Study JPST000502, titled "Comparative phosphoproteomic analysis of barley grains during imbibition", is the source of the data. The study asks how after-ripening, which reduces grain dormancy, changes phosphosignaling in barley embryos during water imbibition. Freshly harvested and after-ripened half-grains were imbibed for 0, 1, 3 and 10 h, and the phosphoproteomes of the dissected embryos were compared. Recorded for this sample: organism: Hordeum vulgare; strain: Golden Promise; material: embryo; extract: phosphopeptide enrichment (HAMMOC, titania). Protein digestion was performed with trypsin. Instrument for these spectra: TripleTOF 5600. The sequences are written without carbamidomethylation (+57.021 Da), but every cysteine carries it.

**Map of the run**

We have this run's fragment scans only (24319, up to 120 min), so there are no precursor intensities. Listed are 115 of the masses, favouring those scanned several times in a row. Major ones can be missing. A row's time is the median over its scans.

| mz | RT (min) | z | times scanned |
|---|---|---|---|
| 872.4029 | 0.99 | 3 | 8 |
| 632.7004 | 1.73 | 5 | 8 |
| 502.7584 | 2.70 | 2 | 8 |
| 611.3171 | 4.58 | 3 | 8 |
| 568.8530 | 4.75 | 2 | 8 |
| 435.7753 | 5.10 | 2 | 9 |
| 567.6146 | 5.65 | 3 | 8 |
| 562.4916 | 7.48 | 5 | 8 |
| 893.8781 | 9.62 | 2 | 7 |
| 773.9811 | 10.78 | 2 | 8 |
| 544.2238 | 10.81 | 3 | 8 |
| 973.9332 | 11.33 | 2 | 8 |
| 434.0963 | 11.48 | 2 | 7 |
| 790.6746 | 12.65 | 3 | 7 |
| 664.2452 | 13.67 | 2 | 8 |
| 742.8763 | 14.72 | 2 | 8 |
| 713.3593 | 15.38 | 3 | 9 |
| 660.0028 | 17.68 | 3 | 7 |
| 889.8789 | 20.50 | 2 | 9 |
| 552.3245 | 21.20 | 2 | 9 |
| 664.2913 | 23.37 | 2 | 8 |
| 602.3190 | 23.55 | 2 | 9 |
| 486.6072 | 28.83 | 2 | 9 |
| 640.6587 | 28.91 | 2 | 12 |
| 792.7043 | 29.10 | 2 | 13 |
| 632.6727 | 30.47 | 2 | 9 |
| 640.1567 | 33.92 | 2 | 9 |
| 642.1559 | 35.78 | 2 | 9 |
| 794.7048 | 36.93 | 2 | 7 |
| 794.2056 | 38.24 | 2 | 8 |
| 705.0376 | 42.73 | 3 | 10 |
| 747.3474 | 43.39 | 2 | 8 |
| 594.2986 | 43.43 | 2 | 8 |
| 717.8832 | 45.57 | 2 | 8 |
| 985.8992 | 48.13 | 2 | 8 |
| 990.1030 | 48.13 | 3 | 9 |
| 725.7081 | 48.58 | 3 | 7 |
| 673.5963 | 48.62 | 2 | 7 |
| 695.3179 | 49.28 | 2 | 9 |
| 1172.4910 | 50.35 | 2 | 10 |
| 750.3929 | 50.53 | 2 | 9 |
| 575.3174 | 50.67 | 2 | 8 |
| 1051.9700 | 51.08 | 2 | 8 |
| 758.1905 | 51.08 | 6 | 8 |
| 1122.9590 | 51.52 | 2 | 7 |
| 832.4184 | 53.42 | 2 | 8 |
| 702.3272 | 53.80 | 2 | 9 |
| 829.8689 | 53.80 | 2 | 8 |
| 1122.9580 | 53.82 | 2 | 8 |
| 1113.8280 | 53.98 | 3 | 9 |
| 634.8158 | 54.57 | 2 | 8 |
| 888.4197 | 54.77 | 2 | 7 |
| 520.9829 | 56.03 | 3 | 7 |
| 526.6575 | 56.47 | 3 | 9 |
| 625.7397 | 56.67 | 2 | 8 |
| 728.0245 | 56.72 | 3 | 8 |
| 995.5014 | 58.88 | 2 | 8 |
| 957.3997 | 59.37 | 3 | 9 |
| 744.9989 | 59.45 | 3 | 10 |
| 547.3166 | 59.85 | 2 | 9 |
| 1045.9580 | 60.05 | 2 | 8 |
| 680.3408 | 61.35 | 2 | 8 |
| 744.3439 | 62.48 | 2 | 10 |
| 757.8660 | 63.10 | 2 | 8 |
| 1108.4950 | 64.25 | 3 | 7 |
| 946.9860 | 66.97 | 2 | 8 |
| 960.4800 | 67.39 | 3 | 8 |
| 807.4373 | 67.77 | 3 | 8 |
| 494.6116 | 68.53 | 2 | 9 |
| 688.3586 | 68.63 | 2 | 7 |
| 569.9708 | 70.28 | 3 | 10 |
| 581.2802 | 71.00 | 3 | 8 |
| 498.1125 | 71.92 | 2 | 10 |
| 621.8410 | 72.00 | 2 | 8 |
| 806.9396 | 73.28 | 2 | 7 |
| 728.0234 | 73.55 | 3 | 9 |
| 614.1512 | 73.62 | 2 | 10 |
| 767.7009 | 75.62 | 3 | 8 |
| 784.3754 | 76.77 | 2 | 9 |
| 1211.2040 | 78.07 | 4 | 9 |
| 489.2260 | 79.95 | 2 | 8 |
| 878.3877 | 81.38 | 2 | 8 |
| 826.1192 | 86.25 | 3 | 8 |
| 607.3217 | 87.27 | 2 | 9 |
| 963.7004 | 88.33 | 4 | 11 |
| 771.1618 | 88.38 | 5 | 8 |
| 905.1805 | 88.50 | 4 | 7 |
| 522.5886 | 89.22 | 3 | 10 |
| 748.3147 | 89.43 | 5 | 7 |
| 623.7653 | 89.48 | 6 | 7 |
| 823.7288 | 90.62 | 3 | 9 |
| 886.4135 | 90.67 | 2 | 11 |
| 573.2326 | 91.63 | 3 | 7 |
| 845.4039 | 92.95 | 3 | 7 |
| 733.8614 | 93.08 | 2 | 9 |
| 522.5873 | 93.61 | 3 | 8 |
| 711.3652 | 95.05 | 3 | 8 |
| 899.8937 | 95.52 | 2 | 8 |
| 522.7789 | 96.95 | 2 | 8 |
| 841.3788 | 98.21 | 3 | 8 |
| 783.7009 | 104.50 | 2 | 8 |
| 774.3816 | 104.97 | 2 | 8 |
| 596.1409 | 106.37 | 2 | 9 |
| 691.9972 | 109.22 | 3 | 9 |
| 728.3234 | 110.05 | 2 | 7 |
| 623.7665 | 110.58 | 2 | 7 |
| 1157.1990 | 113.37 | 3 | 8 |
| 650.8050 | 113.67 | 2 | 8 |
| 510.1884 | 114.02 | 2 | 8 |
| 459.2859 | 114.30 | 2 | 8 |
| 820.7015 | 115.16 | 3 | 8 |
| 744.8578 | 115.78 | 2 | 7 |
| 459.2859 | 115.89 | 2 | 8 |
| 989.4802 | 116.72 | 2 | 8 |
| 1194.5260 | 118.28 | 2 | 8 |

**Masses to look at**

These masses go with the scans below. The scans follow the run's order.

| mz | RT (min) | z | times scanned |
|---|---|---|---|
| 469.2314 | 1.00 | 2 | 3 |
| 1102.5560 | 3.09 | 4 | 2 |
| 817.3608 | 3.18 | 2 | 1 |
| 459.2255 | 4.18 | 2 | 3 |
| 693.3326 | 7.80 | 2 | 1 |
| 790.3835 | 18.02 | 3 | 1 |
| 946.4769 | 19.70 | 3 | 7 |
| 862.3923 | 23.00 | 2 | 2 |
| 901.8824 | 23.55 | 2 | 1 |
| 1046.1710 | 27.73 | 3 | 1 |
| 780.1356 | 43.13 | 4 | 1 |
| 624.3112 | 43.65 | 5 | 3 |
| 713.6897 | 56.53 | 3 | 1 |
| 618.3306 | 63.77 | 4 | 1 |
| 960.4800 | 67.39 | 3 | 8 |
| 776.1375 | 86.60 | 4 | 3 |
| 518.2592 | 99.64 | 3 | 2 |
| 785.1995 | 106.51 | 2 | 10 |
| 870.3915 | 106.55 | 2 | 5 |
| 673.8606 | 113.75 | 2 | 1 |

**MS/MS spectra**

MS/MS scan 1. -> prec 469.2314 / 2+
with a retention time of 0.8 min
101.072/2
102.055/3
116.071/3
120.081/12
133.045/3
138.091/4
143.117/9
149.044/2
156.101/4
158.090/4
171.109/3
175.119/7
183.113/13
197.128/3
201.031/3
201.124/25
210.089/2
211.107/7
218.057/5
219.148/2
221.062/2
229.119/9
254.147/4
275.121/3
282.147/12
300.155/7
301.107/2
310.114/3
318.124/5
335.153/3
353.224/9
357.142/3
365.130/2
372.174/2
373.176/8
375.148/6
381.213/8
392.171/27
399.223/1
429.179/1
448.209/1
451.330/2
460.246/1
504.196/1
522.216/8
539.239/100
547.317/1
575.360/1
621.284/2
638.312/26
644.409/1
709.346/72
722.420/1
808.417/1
What it could be:
  EVAVFGCR - almost certain
Peaks accounted for: {"102.055": "a(1)", "120.081": "F immonium", "133.045": "C(cam) immonium", "158.090": "y(1)-NH3", "175.119": "y(1)", "201.124": "a(2)", "211.107": "b(2)-H2O", "229.119": "b(2)", "282.147": "b(3)-H2O", "300.155": "b(3)", "318.124": "y(2)-NH3", "335.153": "y(2)", "365.130": "int. FGC", "375.148": "y(3)-NH3", "381.213": "b(4)-H2O", "392.171": "y(3)", "399.223": "b(4)", "522.216": "y(4)-NH3", "539.239": "y(4)", "621.284": "y(5)-NH3", "638.312": "y(5)", "709.346": "y(6)", "808.417": "y(7)"}

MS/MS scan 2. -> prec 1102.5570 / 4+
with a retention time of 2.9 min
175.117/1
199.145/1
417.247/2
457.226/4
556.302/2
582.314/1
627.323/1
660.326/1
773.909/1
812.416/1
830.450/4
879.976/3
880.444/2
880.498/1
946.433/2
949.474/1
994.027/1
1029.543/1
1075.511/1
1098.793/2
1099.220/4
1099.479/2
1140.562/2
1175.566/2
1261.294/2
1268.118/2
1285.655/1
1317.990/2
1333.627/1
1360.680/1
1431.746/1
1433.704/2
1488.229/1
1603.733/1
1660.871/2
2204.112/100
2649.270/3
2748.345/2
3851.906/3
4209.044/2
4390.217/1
What it could be:
  VVEEVANAHGGRVDILVNNAAEQYVRPCITEITEQDLER - almost certain
Peaks accounted for: {"175.117": "y(1)", "199.145": "b(2)", "417.247": "y(3)", "457.226": "b(4)", "556.302": "b(5)", "627.323": "b(6)", "660.326": "y(5)", "773.909": "b(15)²⁺", "812.416": "b(8)", "830.450": "b(16)²⁺", "879.976": "b(17)²⁺", "880.444": "y(14)²⁺", "949.474": "b(9)", "994.027": "b(19)²⁺", "1029.543": "b(20)²⁺", "1075.511": "y(17)²⁺", "1175.566": "y(19)²⁺", "1268.118": "y(21)²⁺", "1360.680": "y(36)³⁺", "1433.704": "b(14)", "1603.733": "y(13)", "2204.112": "precursor²⁺", "2649.270": "y(22)", "2748.345": "y(23)", "3851.906": "y(34)", "4209.044": "y(37)"}

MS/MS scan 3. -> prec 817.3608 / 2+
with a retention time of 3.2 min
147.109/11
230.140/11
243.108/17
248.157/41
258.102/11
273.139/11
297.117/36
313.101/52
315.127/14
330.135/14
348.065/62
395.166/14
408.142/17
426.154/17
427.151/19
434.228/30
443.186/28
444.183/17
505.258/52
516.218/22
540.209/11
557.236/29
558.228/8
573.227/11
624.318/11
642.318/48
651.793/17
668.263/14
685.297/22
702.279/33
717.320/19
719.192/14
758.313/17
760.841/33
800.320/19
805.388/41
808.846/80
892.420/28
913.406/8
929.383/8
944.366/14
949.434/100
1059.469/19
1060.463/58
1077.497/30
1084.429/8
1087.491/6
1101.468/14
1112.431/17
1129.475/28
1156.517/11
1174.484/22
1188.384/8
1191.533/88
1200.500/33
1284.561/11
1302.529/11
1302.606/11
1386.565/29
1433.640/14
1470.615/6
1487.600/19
What it could be:
  [+42.0106]-ASNQNQGSYHAGETK - almost certain
Peaks accounted for: {"243.108": "int. NQ", "248.157": "y(2)", "297.117": "b(3)-H2O", "315.127": "b(3)", "395.166": "int. HAGE", "426.154": "b(4)-NH3", "434.228": "y(4)", "443.186": "b(4)", "444.183": "int. SNQN", "505.258": "y(5)", "540.209": "b(5)-NH3", "557.236": "b(5)", "624.318": "y(6)-H2O", "642.318": "y(6)", "651.793": "y(12)-NH3²⁺", "668.263": "b(6)-NH3", "685.297": "b(6)", "717.320": "y(13)²⁺", "760.841": "y(14)²⁺", "805.388": "y(7)", "808.846": "precursor-NH3²⁺", "892.420": "y(8)", "949.434": "y(9)", "1059.469": "y(10)-H2O", "1060.463": "y(10)-NH3", "1077.497": "y(10)", "1101.468": "a(10)", "1112.431": "b(10)-NH3", "1129.475": "b(10)", "1191.533": "y(11)", "1200.500": "b(11)", "1386.565": "b(13)", "1433.640": "y(13)", "1470.615": "b(14)-NH3", "1487.600": "b(14)"}

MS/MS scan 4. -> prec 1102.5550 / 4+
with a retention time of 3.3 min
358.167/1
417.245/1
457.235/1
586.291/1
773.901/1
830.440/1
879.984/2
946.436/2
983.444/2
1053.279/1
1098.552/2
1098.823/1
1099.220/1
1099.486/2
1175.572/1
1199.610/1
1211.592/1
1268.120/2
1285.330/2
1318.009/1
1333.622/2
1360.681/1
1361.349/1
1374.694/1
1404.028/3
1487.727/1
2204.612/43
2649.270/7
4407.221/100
The same precursor as scan 2 and at about the same time. The peaks in common include that scan's b(15)²⁺, b(16)²⁺, b(17)²⁺, y(3), y(19)²⁺, y(21)²⁺, y(22) and y(36)³⁺.
What it could be:
  VVEEVANAHGGRVDILVNNAAEQYVRPCITEITEQDLER - about even
Peaks accounted for: {"417.245": "y(3)", "457.235": "b(4)", "773.901": "b(15)²⁺", "830.440": "b(16)²⁺", "879.984": "b(17)²⁺", "1175.572": "y(19)²⁺", "1268.120": "y(21)²⁺", "1360.681": "y(36)³⁺", "1487.727": "y(25)²⁺", "2649.270": "y(22)", "4407.221": "precursor"}

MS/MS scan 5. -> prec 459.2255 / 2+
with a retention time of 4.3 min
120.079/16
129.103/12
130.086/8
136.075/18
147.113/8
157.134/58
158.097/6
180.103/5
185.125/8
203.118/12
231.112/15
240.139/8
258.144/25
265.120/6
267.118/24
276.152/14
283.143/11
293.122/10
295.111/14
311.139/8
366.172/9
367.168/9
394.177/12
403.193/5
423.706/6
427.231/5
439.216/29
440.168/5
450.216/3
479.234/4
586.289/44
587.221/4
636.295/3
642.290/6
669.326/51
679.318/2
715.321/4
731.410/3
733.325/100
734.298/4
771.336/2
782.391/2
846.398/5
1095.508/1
What it could be:
  AIM[+15.9949]FYEK - almost certain
Peaks accounted for: {"120.079": "F immonium", "129.103": "y(1)-H2O", "130.086": "y(1)-NH3", "136.075": "Y immonium", "147.113": "y(1)", "157.134": "a(2)", "185.125": "b(2)", "258.144": "y(2)-H2O", "267.118": "int. M[+15.9949]F-CO", "276.152": "y(2)", "283.143": "int. FY-CO", "295.111": "int. M[+15.9949]F", "311.139": "int. FY", "367.168": "y(5)²⁺", "423.706": "y(6)²⁺", "439.216": "y(3)", "450.216": "precursor-H2O²⁺", "479.234": "b(4)", "586.289": "y(4)", "642.290": "b(5)", "669.326": "y(5)-CH4SO", "715.321": "y(5)-H2O", "733.325": "y(5)", "771.336": "b(6)", "846.398": "y(6)"}

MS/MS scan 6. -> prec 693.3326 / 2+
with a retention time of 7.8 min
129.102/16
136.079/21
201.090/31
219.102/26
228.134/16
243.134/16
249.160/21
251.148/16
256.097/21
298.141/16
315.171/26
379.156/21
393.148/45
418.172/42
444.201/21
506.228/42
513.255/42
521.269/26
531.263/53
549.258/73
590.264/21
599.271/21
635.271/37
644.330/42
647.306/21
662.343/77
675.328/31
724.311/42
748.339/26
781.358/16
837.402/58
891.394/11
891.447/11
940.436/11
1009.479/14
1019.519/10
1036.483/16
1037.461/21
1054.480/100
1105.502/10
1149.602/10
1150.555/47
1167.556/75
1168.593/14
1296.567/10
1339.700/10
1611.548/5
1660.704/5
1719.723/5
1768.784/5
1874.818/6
What it could be:
  SSGFGLIYDNLEA - almost certain
Peaks accounted for: {"201.090": "y(2)-H2O", "219.102": "y(2)", "228.134": "int. NL", "243.134": "int. LE", "379.156": "b(4)", "418.172": "b(5)-H2O", "521.269": "a(6)", "531.263": "b(6)-H2O", "549.258": "b(6)", "644.330": "b(7)-H2O", "662.343": "b(7)", "724.311": "y(6)", "837.402": "y(7)", "940.436": "b(9)", "1036.483": "b(10)-H2O", "1037.461": "b(10)-NH3", "1054.480": "b(10)", "1150.555": "b(11)-NH3", "1167.556": "b(11)"}

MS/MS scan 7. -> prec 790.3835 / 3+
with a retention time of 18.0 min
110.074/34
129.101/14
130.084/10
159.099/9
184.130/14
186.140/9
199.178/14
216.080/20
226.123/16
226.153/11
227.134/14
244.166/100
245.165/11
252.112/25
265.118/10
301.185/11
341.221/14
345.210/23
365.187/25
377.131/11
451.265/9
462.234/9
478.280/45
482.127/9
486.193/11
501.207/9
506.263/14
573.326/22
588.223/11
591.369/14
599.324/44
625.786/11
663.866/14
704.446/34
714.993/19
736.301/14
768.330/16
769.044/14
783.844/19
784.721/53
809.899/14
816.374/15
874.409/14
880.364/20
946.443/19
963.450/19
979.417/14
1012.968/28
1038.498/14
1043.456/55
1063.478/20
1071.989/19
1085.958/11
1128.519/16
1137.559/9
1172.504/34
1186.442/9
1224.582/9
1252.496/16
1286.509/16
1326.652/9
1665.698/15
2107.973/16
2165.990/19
What it could be:
  ILNHLIHNQNEYCM[+15.9949]EVTPK - almost certain
Peaks accounted for: {"129.101": "y(1)-H2O", "130.084": "y(1)-NH3", "199.178": "a(2)", "244.166": "y(2)", "252.112": "int. NH", "341.221": "b(3)", "345.210": "y(3)", "478.280": "b(4)", "486.193": "int. NQNE", "573.326": "y(5)", "591.369": "b(5)", "599.324": "b(10)²⁺", "704.446": "b(6)", "714.993": "y(17)³⁺", "784.721": "precursor-NH3³⁺", "946.443": "y(15)²⁺", "963.450": "b(15)²⁺", "1012.968": "b(16)²⁺", "1043.456": "y(8)", "1063.478": "b(17)²⁺", "1071.989": "y(17)²⁺", "1128.519": "y(18)²⁺", "1172.504": "y(9)", "1665.698": "y(13)", "2107.973": "b(17)-H2O"}

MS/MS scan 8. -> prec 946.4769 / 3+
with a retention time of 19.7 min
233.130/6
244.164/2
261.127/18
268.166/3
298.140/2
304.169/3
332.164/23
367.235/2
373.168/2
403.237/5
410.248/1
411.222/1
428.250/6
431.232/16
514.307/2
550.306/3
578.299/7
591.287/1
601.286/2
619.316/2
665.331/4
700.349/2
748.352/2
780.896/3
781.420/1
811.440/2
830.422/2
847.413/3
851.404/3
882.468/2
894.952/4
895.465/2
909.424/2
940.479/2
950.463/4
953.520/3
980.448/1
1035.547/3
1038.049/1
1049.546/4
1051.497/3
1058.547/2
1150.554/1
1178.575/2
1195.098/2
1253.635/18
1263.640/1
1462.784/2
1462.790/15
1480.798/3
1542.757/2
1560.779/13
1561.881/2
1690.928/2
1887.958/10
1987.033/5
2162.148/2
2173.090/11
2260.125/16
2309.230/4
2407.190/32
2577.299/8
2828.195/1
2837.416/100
What it could be:
  M[+15.9949]LAVFSGEVVEVPAELVAAGSRT[+79.9663]PSPK - more likely than not
  M[+15.9949]LAVFSGEVVEVPAELVAAGS[+79.9663]RTPSPK - less likely
The site of the modification is ambiguous.
Peaks accounted for (first sequence): {"233.130": "a(2)", "244.164": "y(2)", "261.127": "b(2)", "268.166": "b(3)-CH4SO", "298.140": "int. PAE", "304.169": "a(3)", "332.164": "b(3)", "367.235": "b(4)-CH4SO", "403.237": "a(4)", "410.248": "y(4)-H2O", "411.222": "y(4)-NH3", "428.250": "y(4)", "431.232": "b(4)", "550.306": "a(5)", "578.299": "b(5)", "665.331": "b(6)", "748.352": "y(6)-NH3", "780.896": "y(15)²⁺", "811.440": "y(8)-H3PO4", "830.422": "y(16)²⁺", "851.404": "b(8)", "882.468": "y(9)-H3PO4", "894.952": "y(17)²⁺", "909.424": "y(8)", "940.479": "precursor-H2O³⁺", "950.463": "b(9)", "953.520": "y(10)-H3PO4", "980.448": "y(9)", "1038.049": "y(21)-H3PO4²⁺", "1049.546": "b(10)", "1051.497": "y(10)", "1058.547": "y(20)²⁺", "1150.554": "y(11)", "1178.575": "b(11)", "1195.098": "y(23)-H2O²⁺", "1253.635": "y(24)²⁺", "1263.640": "y(12)", "1462.790": "y(15)-H3PO4", "1542.757": "y(15)-H2O", "1560.779": "y(15)", "1561.881": "y(16)-H3PO4", "1690.928": "y(17)-H3PO4", "1887.958": "y(18)", "1987.033": "y(19)", "2162.148": "y(22)-H3PO4", "2173.090": "y(21)", "2260.125": "y(22)", "2309.230": "y(23)-H3PO4", "2407.190": "y(23)", "2577.299": "y(25)", "2837.416": "precursor"}

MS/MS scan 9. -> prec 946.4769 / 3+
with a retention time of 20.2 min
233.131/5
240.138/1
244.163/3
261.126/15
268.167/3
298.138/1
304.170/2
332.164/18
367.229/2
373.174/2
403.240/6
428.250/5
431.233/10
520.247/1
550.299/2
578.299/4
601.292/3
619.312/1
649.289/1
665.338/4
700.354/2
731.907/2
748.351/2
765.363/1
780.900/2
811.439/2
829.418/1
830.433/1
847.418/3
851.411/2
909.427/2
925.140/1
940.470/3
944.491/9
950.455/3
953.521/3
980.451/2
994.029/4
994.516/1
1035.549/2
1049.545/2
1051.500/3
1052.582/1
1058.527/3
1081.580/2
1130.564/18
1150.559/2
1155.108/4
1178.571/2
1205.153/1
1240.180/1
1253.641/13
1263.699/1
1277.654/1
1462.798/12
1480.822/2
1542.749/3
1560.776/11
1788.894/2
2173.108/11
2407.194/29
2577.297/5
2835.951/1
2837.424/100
What it could be:
  M[+15.9949]LAVFSGEVVEVPAELVAAGSRT[+79.9663]PSPK - highly likely
  M[+15.9949]LAVFSGEVVEVPAELVAAGSRTPS[+79.9663]PK - less likely
  M[+15.9949]LAVFSGEVVEVPAELVAAGS[+79.9663]RTPSPK - less likely
The site of the modification is ambiguous.
Peaks accounted for (first sequence): {"233.131": "a(2)", "244.163": "y(2)", "261.126": "b(2)", "268.167": "b(3)-CH4SO", "298.138": "int. PAE", "304.170": "a(3)", "332.164": "b(3)", "373.174": "int. SGEV", "403.240": "a(4)", "428.250": "y(4)", "431.233": "b(4)", "578.299": "b(5)", "665.338": "b(6)", "731.907": "y(15)-H3PO4²⁺", "748.351": "y(6)-NH3", "765.363": "y(6)", "780.900": "y(15)²⁺", "811.439": "y(8)-H3PO4", "830.433": "y(16)²⁺", "851.411": "b(8)", "909.427": "y(8)", "925.140": "precursor-CH4SO³⁺", "940.470": "precursor-H2O³⁺", "944.491": "y(18)²⁺", "950.455": "b(9)", "953.521": "y(10)-H3PO4", "980.451": "y(9)", "994.029": "y(19)²⁺", "1049.545": "b(10)", "1051.500": "y(10)", "1052.582": "y(11)-H3PO4", "1058.527": "y(20)²⁺", "1081.580": "y(22)-H3PO4²⁺", "1130.564": "y(22)²⁺", "1150.559": "y(11)", "1155.108": "y(23)-H3PO4²⁺", "1178.571": "b(11)", "1240.180": "y(25)-H3PO4²⁺", "1253.641": "y(24)²⁺", "1277.654": "b(12)", "1462.798": "y(15)-H3PO4", "1542.749": "y(15)-H2O", "1560.776": "y(15)", "1788.894": "y(17)", "2173.108": "y(21)", "2407.194": "y(23)", "2577.297": "y(25)", "2837.424": "precursor"}

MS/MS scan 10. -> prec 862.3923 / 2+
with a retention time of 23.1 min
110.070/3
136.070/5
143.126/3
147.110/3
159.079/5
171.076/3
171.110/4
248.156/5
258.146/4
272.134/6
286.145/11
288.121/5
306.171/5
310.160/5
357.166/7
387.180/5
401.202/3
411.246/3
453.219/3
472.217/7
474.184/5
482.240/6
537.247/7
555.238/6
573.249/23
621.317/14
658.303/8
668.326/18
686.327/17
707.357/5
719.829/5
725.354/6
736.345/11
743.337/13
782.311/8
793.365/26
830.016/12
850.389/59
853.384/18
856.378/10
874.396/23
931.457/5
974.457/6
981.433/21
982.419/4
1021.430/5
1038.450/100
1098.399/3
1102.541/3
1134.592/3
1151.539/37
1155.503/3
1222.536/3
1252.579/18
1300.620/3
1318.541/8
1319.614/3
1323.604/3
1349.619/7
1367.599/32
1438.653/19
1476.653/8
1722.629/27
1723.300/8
What it could be:
  DAVAN[+0.9840]TLGMGGDNTSATK - almost certain
Peaks accounted for: {"159.079": "a(2)", "258.146": "a(3)", "286.145": "b(3)", "401.202": "int. AN[+0.9840]TL", "555.238": "b(6)-H2O", "573.249": "b(6)", "621.317": "y(6)", "668.326": "b(7)-H2O", "686.327": "b(7)", "719.829": "y(15)²⁺", "725.354": "b(8)-H2O", "736.345": "y(7)", "793.365": "y(8)", "850.389": "y(9)", "853.384": "precursor-H2O²⁺", "856.378": "b(9)-H2O", "874.396": "b(9)", "981.433": "y(10)", "1021.430": "y(11)-NH3", "1038.450": "y(11)", "1151.539": "y(12)", "1252.579": "y(13)", "1318.541": "b(14)", "1349.619": "y(14)-H2O", "1367.599": "y(14)", "1438.653": "y(15)", "1476.653": "b(16)"}

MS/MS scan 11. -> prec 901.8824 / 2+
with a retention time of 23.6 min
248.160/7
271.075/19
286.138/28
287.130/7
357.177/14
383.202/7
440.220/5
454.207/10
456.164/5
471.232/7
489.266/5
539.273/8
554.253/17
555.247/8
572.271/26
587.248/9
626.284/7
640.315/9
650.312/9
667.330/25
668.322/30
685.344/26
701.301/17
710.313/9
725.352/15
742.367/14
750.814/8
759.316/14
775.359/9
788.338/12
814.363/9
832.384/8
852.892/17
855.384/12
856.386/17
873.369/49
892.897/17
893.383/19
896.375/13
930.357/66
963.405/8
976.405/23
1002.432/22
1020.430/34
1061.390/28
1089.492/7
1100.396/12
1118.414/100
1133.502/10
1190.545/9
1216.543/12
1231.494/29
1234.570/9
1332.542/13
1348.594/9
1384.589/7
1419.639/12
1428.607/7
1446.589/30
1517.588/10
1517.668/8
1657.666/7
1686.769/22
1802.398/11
What it could be:
  DAVANTLGMGGDNTS[+79.9663]ATK - about even
  DAVANTLGMGGDNT[+79.9663]SATK - less likely
  DAVANTLGMGGDNT[+79.9663]STAK - less likely
  DAVANTLGMGGDNTSAT[+79.9663]K - less likely
Peaks accounted for (first sequence): {"248.160": "y(2)", "286.138": "b(3)", "357.177": "b(4)", "489.266": "y(5)-H3PO4", "554.253": "b(6)-H2O", "555.247": "b(6)-NH3", "572.271": "b(6)", "587.248": "y(5)", "667.330": "b(7)-H2O", "668.322": "b(7)-NH3", "685.344": "b(7)", "725.352": "b(8)-NH3", "742.367": "b(8)", "750.814": "y(15)-NH3²⁺", "759.316": "y(15)²⁺", "775.359": "y(8)-H3PO4", "832.384": "y(9)-H3PO4", "852.892": "precursor-H3PO4²⁺", "856.386": "b(9)-NH3", "892.897": "precursor-H2O²⁺", "893.383": "precursor-NH3²⁺", "930.357": "y(9)", "963.405": "y(10)-H3PO4", "1020.430": "y(11)-H3PO4", "1061.390": "y(10)", "1100.396": "y(11)-H2O", "1118.414": "y(11)", "1216.543": "b(13)", "1231.494": "y(12)", "1234.570": "y(13)-H3PO4", "1332.542": "y(13)", "1348.594": "y(14)-H3PO4", "1419.639": "y(15)-H3PO4", "1428.607": "y(14)-H2O", "1446.589": "y(14)"}

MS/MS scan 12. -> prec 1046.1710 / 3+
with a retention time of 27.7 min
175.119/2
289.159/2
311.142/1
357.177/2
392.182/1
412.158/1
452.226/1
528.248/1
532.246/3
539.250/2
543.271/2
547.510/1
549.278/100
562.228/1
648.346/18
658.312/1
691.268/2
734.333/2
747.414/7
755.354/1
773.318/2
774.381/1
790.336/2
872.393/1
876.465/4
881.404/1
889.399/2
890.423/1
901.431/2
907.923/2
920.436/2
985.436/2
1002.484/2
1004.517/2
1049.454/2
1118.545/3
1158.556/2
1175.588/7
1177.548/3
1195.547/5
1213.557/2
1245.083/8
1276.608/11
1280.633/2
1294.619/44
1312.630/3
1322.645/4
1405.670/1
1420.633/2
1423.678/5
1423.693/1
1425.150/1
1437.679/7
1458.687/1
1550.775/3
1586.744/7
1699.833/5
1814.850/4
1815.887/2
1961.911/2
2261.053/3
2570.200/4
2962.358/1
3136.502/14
What it could be:
  GAVESVDDKFEVFYIDFGNQEVVPYNR - almost certain
Peaks accounted for: {"175.119": "y(1)", "289.159": "y(2)", "311.142": "int. FY", "357.177": "b(4)", "392.182": "int. YID", "452.226": "y(3)", "532.246": "y(4)-NH3", "539.250": "int. EVFY", "543.271": "b(6)", "549.278": "y(4)", "648.346": "y(5)", "658.312": "b(7)", "747.414": "y(6)", "773.318": "b(8)", "876.465": "y(7)", "901.431": "b(9)", "907.923": "b(16)²⁺", "1004.517": "y(8)", "1118.545": "y(9)", "1158.556": "y(10)-NH3", "1175.588": "y(10)", "1177.548": "b(11)", "1195.547": "b(21)²⁺", "1245.083": "b(22)²⁺", "1276.608": "b(12)", "1294.619": "b(23)²⁺", "1322.645": "y(11)", "1405.670": "b(13)-H2O", "1420.633": "y(12)-NH3", "1423.678": "b(13)", "1437.679": "y(12)", "1550.775": "y(13)", "1586.744": "b(14)", "1699.833": "b(15)", "1814.850": "b(16)", "1961.911": "b(17)", "2261.053": "b(20)", "2570.200": "b(23)-H2O", "2962.358": "b(26)", "3136.502": "precursor"}

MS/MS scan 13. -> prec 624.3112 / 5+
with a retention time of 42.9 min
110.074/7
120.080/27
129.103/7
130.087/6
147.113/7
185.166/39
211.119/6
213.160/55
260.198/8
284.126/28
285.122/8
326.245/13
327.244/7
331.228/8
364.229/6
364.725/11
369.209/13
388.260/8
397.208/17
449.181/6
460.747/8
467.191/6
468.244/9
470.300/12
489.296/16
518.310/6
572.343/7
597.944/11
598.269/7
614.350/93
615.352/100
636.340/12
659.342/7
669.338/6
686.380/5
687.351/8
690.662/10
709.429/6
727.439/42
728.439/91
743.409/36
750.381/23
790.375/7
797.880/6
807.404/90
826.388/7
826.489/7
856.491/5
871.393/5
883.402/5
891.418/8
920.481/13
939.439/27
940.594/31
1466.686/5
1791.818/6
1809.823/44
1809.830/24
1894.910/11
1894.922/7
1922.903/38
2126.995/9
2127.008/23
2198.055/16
What it could be:
  ARETAGTHDADRGQQGTGLFGALGNM[+15.9949]TGAIK - almost certain
Peaks accounted for: {"120.080": "F immonium", "129.103": "y(1)-H2O", "130.087": "y(1)-NH3", "147.113": "y(1)", "211.119": "b(2)-NH3", "260.198": "y(2)", "331.228": "y(3)", "388.260": "y(4)", "460.747": "y(9)²⁺", "489.296": "y(5)", "572.343": "y(6)-CH4SO", "636.340": "y(6)", "669.338": "b(7)-H2O", "686.380": "y(7)-CH4SO", "687.351": "b(7)", "690.662": "b(20)³⁺", "743.409": "y(8)-CH4SO", "750.381": "y(7)", "790.375": "y(8)-NH3", "797.880": "b(15)²⁺", "807.404": "y(8)", "826.388": "b(16)²⁺", "856.491": "y(9)-CH4SO", "920.481": "y(9)", "939.439": "b(9)", "1466.686": "b(14)", "1791.818": "b(18)-H2O", "1809.823": "b(18)", "1894.910": "a(19)", "1922.903": "b(19)", "2126.995": "b(21)", "2198.055": "b(22)"}

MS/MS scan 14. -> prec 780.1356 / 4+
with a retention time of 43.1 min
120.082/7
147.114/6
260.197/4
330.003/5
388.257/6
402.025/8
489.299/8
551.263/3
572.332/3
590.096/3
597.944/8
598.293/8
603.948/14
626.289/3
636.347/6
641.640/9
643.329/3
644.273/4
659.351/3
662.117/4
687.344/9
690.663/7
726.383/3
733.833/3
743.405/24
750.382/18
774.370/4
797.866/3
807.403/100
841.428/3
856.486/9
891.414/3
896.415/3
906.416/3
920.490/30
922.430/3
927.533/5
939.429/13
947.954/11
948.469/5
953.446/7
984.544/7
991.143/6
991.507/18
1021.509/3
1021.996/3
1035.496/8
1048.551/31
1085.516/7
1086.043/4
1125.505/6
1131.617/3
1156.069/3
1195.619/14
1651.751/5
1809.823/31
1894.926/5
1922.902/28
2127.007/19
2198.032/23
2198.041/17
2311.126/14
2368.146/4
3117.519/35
Same neutral mass as scan 13, at another charge and at about the same time. The peaks in common include scan 13's y(1), y(2), y(4), y(5), y(6), y(7), y(8) and y(9).
What it could be:
  ARETAGTHDADRGQQGTGLFGALGNM[+15.9949]TGAIK - almost certain
Peaks accounted for: {"120.082": "F immonium", "147.114": "y(1)", "260.197": "y(2)", "388.257": "y(4)", "489.299": "y(5)", "551.263": "b(16)³⁺", "603.948": "b(18)³⁺", "636.347": "y(6)", "641.640": "b(19)³⁺", "659.351": "a(7)", "687.344": "b(7)", "690.663": "b(20)³⁺", "733.833": "b(14)²⁺", "743.405": "y(8)-CH4SO", "750.382": "y(7)", "797.866": "b(15)²⁺", "807.403": "y(8)", "856.486": "y(9)-CH4SO", "896.415": "b(18)-H2O²⁺", "920.490": "y(9)", "927.533": "y(10)-CH4SO", "939.429": "b(9)", "953.446": "b(29)³⁺", "984.544": "y(11)-CH4SO", "991.143": "b(30)³⁺", "1035.496": "b(20)²⁺", "1048.551": "y(11)", "1125.505": "b(11)", "1131.617": "y(12)-CH4SO", "1156.069": "b(23)²⁺", "1195.619": "y(12)", "1651.751": "b(16)", "1809.823": "b(18)", "1894.926": "a(19)", "1922.902": "b(19)", "2127.007": "b(21)", "2198.032": "b(22)", "2311.126": "b(23)", "2368.146": "b(24)", "3117.519": "precursor"}

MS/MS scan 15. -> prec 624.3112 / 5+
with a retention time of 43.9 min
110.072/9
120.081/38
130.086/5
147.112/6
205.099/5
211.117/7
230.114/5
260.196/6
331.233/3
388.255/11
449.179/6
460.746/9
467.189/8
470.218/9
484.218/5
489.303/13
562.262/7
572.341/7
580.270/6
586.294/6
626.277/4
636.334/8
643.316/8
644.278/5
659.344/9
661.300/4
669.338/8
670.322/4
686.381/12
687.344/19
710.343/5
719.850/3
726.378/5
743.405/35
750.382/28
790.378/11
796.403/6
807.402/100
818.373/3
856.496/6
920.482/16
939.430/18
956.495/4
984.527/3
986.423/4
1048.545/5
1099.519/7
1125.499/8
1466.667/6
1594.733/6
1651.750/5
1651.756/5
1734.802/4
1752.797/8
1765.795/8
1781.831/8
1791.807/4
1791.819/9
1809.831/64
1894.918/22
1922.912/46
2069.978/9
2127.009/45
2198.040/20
Same precursor as scan 13. The peaks in common include that scan's y(3), y(4), y(5), y(6), y(7), y(8), y(9) and y(9)²⁺.
What it could be:
  ARETAGTHDADRGQQGTGLFGALGNM[+15.9949]TGAIK - almost certain
Peaks accounted for: {"110.072": "H immonium", "120.081": "F immonium", "130.086": "y(1)-NH3", "147.112": "y(1)", "205.099": "int. FG", "211.117": "b(2)-NH3", "230.114": "int. TAG", "260.196": "y(2)", "331.233": "y(3)", "388.255": "y(4)", "460.746": "y(9)²⁺", "470.218": "b(9)²⁺", "489.303": "y(5)", "572.341": "y(6)-CH4SO", "586.294": "b(6)", "636.334": "y(6)", "659.344": "a(7)", "661.300": "b(13)-NH3²⁺", "669.338": "b(7)-H2O", "670.322": "b(7)-NH3", "686.381": "y(7)-CH4SO", "687.344": "b(7)", "743.405": "y(8)-CH4SO", "750.382": "y(7)", "790.378": "y(8)-NH3", "807.402": "y(8)", "920.482": "y(9)", "939.430": "b(9)", "1048.545": "y(11)", "1099.519": "b(22)²⁺", "1125.499": "b(11)", "1466.667": "b(14)", "1594.733": "b(15)", "1651.756": "b(16)", "1734.802": "b(17)-H2O", "1752.797": "b(17)", "1781.831": "a(18)", "1791.807": "b(18)-H2O", "1809.831": "b(18)", "1894.918": "a(19)", "1922.912": "b(19)", "2069.978": "b(20)", "2127.009": "b(21)", "2198.040": "b(22)"}

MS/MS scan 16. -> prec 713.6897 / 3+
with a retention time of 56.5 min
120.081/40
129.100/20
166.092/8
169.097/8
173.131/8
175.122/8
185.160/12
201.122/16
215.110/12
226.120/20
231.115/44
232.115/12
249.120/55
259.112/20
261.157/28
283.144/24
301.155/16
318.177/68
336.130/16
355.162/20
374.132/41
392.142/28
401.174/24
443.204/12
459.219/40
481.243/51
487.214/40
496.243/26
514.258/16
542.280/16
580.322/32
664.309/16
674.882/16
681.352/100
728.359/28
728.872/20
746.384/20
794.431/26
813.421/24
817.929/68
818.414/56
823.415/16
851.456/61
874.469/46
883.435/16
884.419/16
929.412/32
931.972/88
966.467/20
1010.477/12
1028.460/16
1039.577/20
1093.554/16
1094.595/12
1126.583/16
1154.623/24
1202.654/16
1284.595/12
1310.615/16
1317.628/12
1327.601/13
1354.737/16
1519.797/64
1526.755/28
What it could be:
  EFDLDGNRVNQGLTVYGNK - almost certain
Peaks accounted for: {"120.081": "F immonium", "201.122": "int. TV", "249.120": "a(2)", "259.112": "b(2)-H2O", "261.157": "y(2)", "301.155": "y(3)-NH3", "318.177": "y(3)", "374.132": "b(3)-H2O", "392.142": "b(3)", "481.243": "y(4)", "487.214": "b(4)-H2O", "664.309": "b(12)-H2O²⁺", "674.882": "y(12)²⁺", "681.352": "y(6)", "794.431": "y(7)", "817.929": "y(15)²⁺", "851.456": "y(8)", "874.469": "y(16)²⁺", "929.412": "b(8)-H2O", "931.972": "y(17)²⁺", "1028.460": "b(9)-H2O", "1093.554": "y(10)", "1327.601": "b(12)-H2O", "1519.797": "y(14)"}

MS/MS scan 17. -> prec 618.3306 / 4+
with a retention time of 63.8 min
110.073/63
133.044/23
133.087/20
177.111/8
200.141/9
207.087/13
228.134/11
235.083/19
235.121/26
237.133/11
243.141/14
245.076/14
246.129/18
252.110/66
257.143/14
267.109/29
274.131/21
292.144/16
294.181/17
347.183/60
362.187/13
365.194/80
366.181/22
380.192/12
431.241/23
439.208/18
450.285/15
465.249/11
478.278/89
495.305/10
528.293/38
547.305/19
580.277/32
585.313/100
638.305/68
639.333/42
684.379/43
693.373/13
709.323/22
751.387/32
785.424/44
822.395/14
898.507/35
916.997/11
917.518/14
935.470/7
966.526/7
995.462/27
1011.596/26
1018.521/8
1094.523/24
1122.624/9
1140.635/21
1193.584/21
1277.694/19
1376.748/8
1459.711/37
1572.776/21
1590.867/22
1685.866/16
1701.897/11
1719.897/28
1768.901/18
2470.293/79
What it could be:
  HNIICIEDVVHEILTVGPHFK - almost certain
Peaks accounted for: {"110.073": "H immonium", "133.044": "C(cam) immonium", "228.134": "int. NI", "235.083": "b(2)-NH3", "237.133": "int. VH", "245.076": "int. ED", "252.110": "b(2)", "267.109": "int. HE", "294.181": "y(2)", "347.183": "b(3)-H2O", "365.194": "b(3)", "380.192": "int. HEI", "431.241": "y(3)", "439.208": "int. GPHF", "478.278": "b(4)", "528.293": "y(4)", "585.313": "y(5)", "638.305": "b(5)", "684.379": "y(6)", "751.387": "b(6)", "785.424": "y(7)", "898.507": "y(8)", "916.997": "y(16)²⁺", "995.462": "b(8)", "1011.596": "y(9)", "1094.523": "b(9)", "1122.624": "y(10)-H2O", "1140.635": "y(10)", "1193.584": "b(10)", "1277.694": "y(11)", "1376.748": "y(12)", "1459.711": "b(12)", "1572.776": "b(13)", "1590.867": "y(14)", "1685.866": "b(14)", "1701.897": "y(15)-H2O", "1719.897": "y(15)", "1768.901": "b(15)-H2O", "2470.293": "precursor"}

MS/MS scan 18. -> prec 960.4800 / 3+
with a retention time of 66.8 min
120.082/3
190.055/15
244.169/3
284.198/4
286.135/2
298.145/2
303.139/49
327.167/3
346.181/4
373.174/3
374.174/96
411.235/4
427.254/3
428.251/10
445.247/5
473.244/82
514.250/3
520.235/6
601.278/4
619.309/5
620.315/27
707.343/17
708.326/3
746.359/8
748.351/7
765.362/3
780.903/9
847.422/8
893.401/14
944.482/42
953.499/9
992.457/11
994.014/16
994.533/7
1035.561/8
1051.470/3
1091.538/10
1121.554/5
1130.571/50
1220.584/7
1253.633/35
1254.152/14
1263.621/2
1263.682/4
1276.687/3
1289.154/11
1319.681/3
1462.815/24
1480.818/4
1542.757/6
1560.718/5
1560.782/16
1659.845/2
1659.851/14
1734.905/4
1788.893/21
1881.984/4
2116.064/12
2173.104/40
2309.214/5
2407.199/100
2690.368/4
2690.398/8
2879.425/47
Against scan 9, this peptide measures about 42.01 Da heavier. Shared peaks include that scan's y(15)²⁺, y(17), y(18)²⁺, y(19)²⁺, y(21), y(22)²⁺, y(23) and y(24)²⁺. Moved by the same mass: scan 9's b(2) to 303.139, b(3) to 374.174, b(4) to 473.244, b(5) to 620.315, b(6) to 707.343.
What it could be:
  [+42.0106]-M[+15.9949]LAVFSGEVVEVPAELVAAGSRT[+79.9663]PSPK - highly likely
  [+42.0106]-M[+15.9949]LAVFSGEVVEVPAELVAAGS[+79.9663]RTPSPK - less likely
  [+42.0106]-M[+15.9949]LAVFSGEVVEVPAELVAAGSRTPS[+79.9663]PK - less likely
The site of the modification is ambiguous.
Peaks accounted for (first sequence): {"120.082": "F immonium", "190.055": "b(1)", "244.169": "y(2)", "284.198": "int. LAV", "303.139": "b(2)", "346.181": "a(3)", "373.174": "int. SGEV", "374.174": "b(3)", "427.254": "int. VVEV", "428.251": "y(4)", "445.247": "a(4)", "473.244": "b(4)", "620.315": "b(5)", "707.343": "b(6)", "746.359": "b(7)-H2O", "748.351": "y(6)-NH3", "765.362": "y(6)", "780.903": "y(15)²⁺", "893.401": "b(8)", "944.482": "y(18)²⁺", "953.499": "y(10)-H3PO4", "992.457": "b(9)", "994.014": "y(19)²⁺", "1091.538": "b(10)", "1121.554": "y(22)-H2O²⁺", "1130.571": "y(22)²⁺", "1220.584": "b(11)", "1253.633": "y(24)²⁺", "1263.621": "y(12)", "1289.154": "y(25)²⁺", "1319.681": "b(12)", "1462.815": "y(15)-H3PO4", "1542.757": "y(15)-H2O", "1560.782": "y(15)", "1659.845": "y(16)", "1788.893": "y(17)", "1881.984": "b(18)-H2O", "2116.064": "y(20)", "2173.104": "y(21)", "2309.214": "y(23)-H3PO4", "2407.199": "y(23)", "2690.368": "y(26)", "2879.425": "precursor"}

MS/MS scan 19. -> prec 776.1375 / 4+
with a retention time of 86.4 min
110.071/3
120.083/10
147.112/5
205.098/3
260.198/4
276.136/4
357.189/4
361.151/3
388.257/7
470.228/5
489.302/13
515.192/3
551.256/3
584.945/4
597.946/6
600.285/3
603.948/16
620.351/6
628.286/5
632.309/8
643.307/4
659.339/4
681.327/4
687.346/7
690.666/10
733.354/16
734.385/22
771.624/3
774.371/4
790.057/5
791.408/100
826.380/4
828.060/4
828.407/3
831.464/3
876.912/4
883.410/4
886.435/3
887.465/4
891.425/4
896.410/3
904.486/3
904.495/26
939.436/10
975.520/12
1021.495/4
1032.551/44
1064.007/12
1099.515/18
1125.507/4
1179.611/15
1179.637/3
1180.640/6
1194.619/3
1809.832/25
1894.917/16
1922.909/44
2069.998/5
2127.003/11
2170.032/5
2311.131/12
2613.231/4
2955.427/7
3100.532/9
Relative to scan 14, this peptide measures about 15.99 Da lighter. Recurring here: scan 14's b(19), b(20)³⁺, b(21), b(23), y(1), y(2), y(4) and y(5). Moved by the same mass: that scan's y(6) to 620.351, y(7) to 734.385, y(8) to 791.408, y(9) to 904.495, y(11) to 1032.551.
What it could be:
  ARETAGTHDADRGQQGTGLFGALGNMTGAIK - almost certain
Peaks accounted for: {"110.071": "H immonium", "120.083": "F immonium", "147.112": "y(1)", "205.098": "int. FG", "260.198": "y(2)", "276.136": "int. FGA", "357.189": "b(3)", "388.257": "y(4)", "489.302": "y(5)", "551.256": "b(16)³⁺", "584.945": "b(17)³⁺", "603.948": "b(18)³⁺", "620.351": "y(6)", "687.346": "b(7)", "690.666": "b(20)³⁺", "733.354": "b(22)³⁺", "734.385": "y(7)", "771.624": "precursor-H2O⁴⁺", "774.371": "y(8)-NH3", "790.057": "b(24)³⁺", "791.408": "y(8)", "826.380": "b(16)²⁺", "828.060": "b(25)³⁺", "876.912": "b(17)²⁺", "887.465": "y(9)-NH3", "896.410": "b(18)-H2O²⁺", "904.495": "y(9)", "939.436": "b(9)", "975.520": "y(10)", "1032.551": "y(11)", "1064.007": "b(21)²⁺", "1099.515": "b(22)²⁺", "1125.507": "b(11)", "1179.611": "y(12)", "1809.832": "b(18)", "1894.917": "a(19)", "1922.909": "b(19)", "2069.998": "b(20)", "2127.003": "b(21)", "2311.131": "b(23)", "2613.231": "b(26)", "2955.427": "b(30)"}

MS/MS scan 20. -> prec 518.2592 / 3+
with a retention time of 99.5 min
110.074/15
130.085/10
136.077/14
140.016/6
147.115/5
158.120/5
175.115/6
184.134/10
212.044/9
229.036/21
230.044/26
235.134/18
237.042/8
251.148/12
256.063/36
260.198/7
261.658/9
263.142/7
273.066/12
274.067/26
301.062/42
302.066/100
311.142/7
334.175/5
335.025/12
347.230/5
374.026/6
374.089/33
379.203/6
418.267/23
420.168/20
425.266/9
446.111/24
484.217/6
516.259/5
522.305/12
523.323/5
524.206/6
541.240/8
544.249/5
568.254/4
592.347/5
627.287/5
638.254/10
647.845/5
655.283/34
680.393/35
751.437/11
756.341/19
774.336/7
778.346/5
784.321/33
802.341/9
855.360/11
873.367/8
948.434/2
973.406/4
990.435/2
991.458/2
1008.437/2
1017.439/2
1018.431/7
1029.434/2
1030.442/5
What it could be:
  EESRGNEAYVASIK - almost certain
Peaks accounted for: {"130.085": "y(1)-NH3", "136.077": "Y immonium", "147.115": "y(1)", "260.198": "y(2)", "334.175": "int. AYV", "347.230": "y(3)", "418.267": "y(4)", "484.217": "b(4)-H2O", "541.240": "b(5)-H2O", "568.254": "b(10)²⁺", "647.845": "y(12)²⁺", "655.283": "b(6)-H2O", "680.393": "y(6)", "751.437": "y(7)", "774.336": "a(7)", "784.321": "b(7)-H2O", "802.341": "b(7)", "855.360": "b(8)-H2O", "873.367": "b(8)", "1018.431": "b(9)-H2O"}

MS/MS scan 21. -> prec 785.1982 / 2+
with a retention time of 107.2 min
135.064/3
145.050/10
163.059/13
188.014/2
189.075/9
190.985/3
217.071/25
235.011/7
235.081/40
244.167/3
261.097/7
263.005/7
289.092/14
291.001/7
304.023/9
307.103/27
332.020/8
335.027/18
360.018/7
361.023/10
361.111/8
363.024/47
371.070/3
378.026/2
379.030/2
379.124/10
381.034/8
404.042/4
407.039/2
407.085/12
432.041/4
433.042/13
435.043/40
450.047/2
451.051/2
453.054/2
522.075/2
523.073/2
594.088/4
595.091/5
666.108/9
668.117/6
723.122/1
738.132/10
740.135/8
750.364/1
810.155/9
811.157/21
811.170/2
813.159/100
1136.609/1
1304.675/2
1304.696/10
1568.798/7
What it could be: no confident match

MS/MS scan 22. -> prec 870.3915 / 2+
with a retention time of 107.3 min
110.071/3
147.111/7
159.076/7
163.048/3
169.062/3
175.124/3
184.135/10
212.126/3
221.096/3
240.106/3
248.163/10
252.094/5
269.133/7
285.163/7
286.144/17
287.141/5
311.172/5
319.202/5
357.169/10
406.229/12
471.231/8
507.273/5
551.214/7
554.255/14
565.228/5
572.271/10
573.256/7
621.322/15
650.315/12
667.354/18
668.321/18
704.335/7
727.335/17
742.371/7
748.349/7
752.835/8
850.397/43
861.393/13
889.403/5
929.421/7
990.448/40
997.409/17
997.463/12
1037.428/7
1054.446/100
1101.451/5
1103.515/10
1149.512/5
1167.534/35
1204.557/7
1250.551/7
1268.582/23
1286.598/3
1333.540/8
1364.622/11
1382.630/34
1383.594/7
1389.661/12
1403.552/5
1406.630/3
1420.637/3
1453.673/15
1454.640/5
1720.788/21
What it could be:
  DAVANTLGM[+15.9949]GGDNTSATK as its M+1 isotope - highly likely
Peaks accounted for: {"147.111": "y(1)", "159.076": "a(2)", "169.062": "b(2)-H2O", "248.163": "y(2)", "286.144": "b(3)", "319.202": "y(3)", "406.229": "y(4)", "507.273": "y(5)", "554.255": "b(6)-H2O", "572.271": "b(6)", "621.322": "y(6)", "667.354": "b(7)-H2O", "668.321": "b(7)-NH3", "727.335": "y(15)²⁺", "742.371": "b(8)", "850.397": "y(9)", "861.393": "precursor-NH3²⁺", "889.403": "b(9)", "929.421": "b(10)-NH3", "990.448": "y(11)-CH4SO", "997.409": "y(10)", "1037.428": "y(11)-NH3", "1054.446": "y(11)", "1101.451": "b(12)-NH3", "1149.512": "y(12)-H2O", "1167.534": "y(12)", "1250.551": "y(13)-H2O", "1268.582": "y(13)", "1364.622": "y(14)-H2O", "1382.630": "y(14)", "1389.661": "y(15)-CH4SO", "1403.552": "b(15)-NH3", "1453.673": "y(15)"}

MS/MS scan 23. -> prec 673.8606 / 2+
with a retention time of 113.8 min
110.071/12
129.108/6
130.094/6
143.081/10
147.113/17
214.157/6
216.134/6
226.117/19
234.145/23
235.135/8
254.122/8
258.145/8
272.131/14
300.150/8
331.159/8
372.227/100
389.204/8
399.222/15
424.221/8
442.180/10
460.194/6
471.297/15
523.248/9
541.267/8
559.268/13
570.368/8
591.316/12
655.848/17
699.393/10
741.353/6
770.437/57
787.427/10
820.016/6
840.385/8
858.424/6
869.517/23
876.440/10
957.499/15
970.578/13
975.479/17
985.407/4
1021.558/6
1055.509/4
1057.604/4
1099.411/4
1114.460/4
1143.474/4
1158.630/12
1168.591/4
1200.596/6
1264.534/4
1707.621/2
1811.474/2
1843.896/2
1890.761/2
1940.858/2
What it could be:
  STTSTVAEVVPQK - almost certain
Peaks accounted for: {"147.113": "y(1)", "258.145": "y(2)-NH3", "272.131": "b(3)-H2O", "372.227": "y(3)", "389.204": "int. TSTV", "471.297": "y(4)", "559.268": "b(6)-H2O", "570.368": "y(5)", "699.393": "y(6)", "770.437": "y(7)", "858.424": "b(9)-H2O", "869.517": "y(8)", "876.440": "b(9)", "957.499": "b(10)-H2O", "970.578": "y(9)", "1057.604": "y(10)", "1158.630": "y(11)", "1200.596": "b(12)"}

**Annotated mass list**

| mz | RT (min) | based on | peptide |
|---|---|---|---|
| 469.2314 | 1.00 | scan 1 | EVAVFGCR |
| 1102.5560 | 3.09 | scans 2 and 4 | VVEEVANAHGGRVDILVNNAAEQYVRPCITEITEQDLER |
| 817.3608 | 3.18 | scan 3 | [+42.0106]-ASNQNQGSYHAGETK |
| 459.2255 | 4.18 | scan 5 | AIM[+15.9949]FYEK |
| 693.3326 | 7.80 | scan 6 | SSGFGLIYDNLEA |
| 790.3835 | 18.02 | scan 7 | ILNHLIHNQNEYCM[+15.9949]EVTPK |
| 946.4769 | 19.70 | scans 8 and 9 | M[+15.9949]LAVFSGEVVEVPAELVAAGSRT[+79.9663]PSPK (site uncertain) |
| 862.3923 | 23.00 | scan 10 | DAVAN[+0.9840]TLGMGGDNTSATK |
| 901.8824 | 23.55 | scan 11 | DAVANTLGMGGDNTS[+79.9663]ATK (site uncertain) |
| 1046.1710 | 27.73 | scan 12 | GAVESVDDKFEVFYIDFGNQEVVPYNR |
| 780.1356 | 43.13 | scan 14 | ARETAGTHDADRGQQGTGLFGALGNM[+15.9949]TGAIK |
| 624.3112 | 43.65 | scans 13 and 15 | ARETAGTHDADRGQQGTGLFGALGNM[+15.9949]TGAIK |
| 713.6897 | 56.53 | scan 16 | EFDLDGNRVNQGLTVYGNK |
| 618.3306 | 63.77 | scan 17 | HNIICIEDVVHEILTVGPHFK |
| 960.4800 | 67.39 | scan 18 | [+42.0106]-M[+15.9949]LAVFSGEVVEVPAELVAAGSRT[+79.9663]PSPK (site uncertain) |
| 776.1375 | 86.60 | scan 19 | ARETAGTHDADRGQQGTGLFGALGNMTGAIK |
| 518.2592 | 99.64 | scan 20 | EESRGNEAYVASIK |
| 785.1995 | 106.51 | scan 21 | unlabelled |
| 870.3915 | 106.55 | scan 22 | DAVANTLGM[+15.9949]GGDNTSATK as its M+1 isotope |
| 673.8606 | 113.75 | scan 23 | STTSTVAEVVPQK |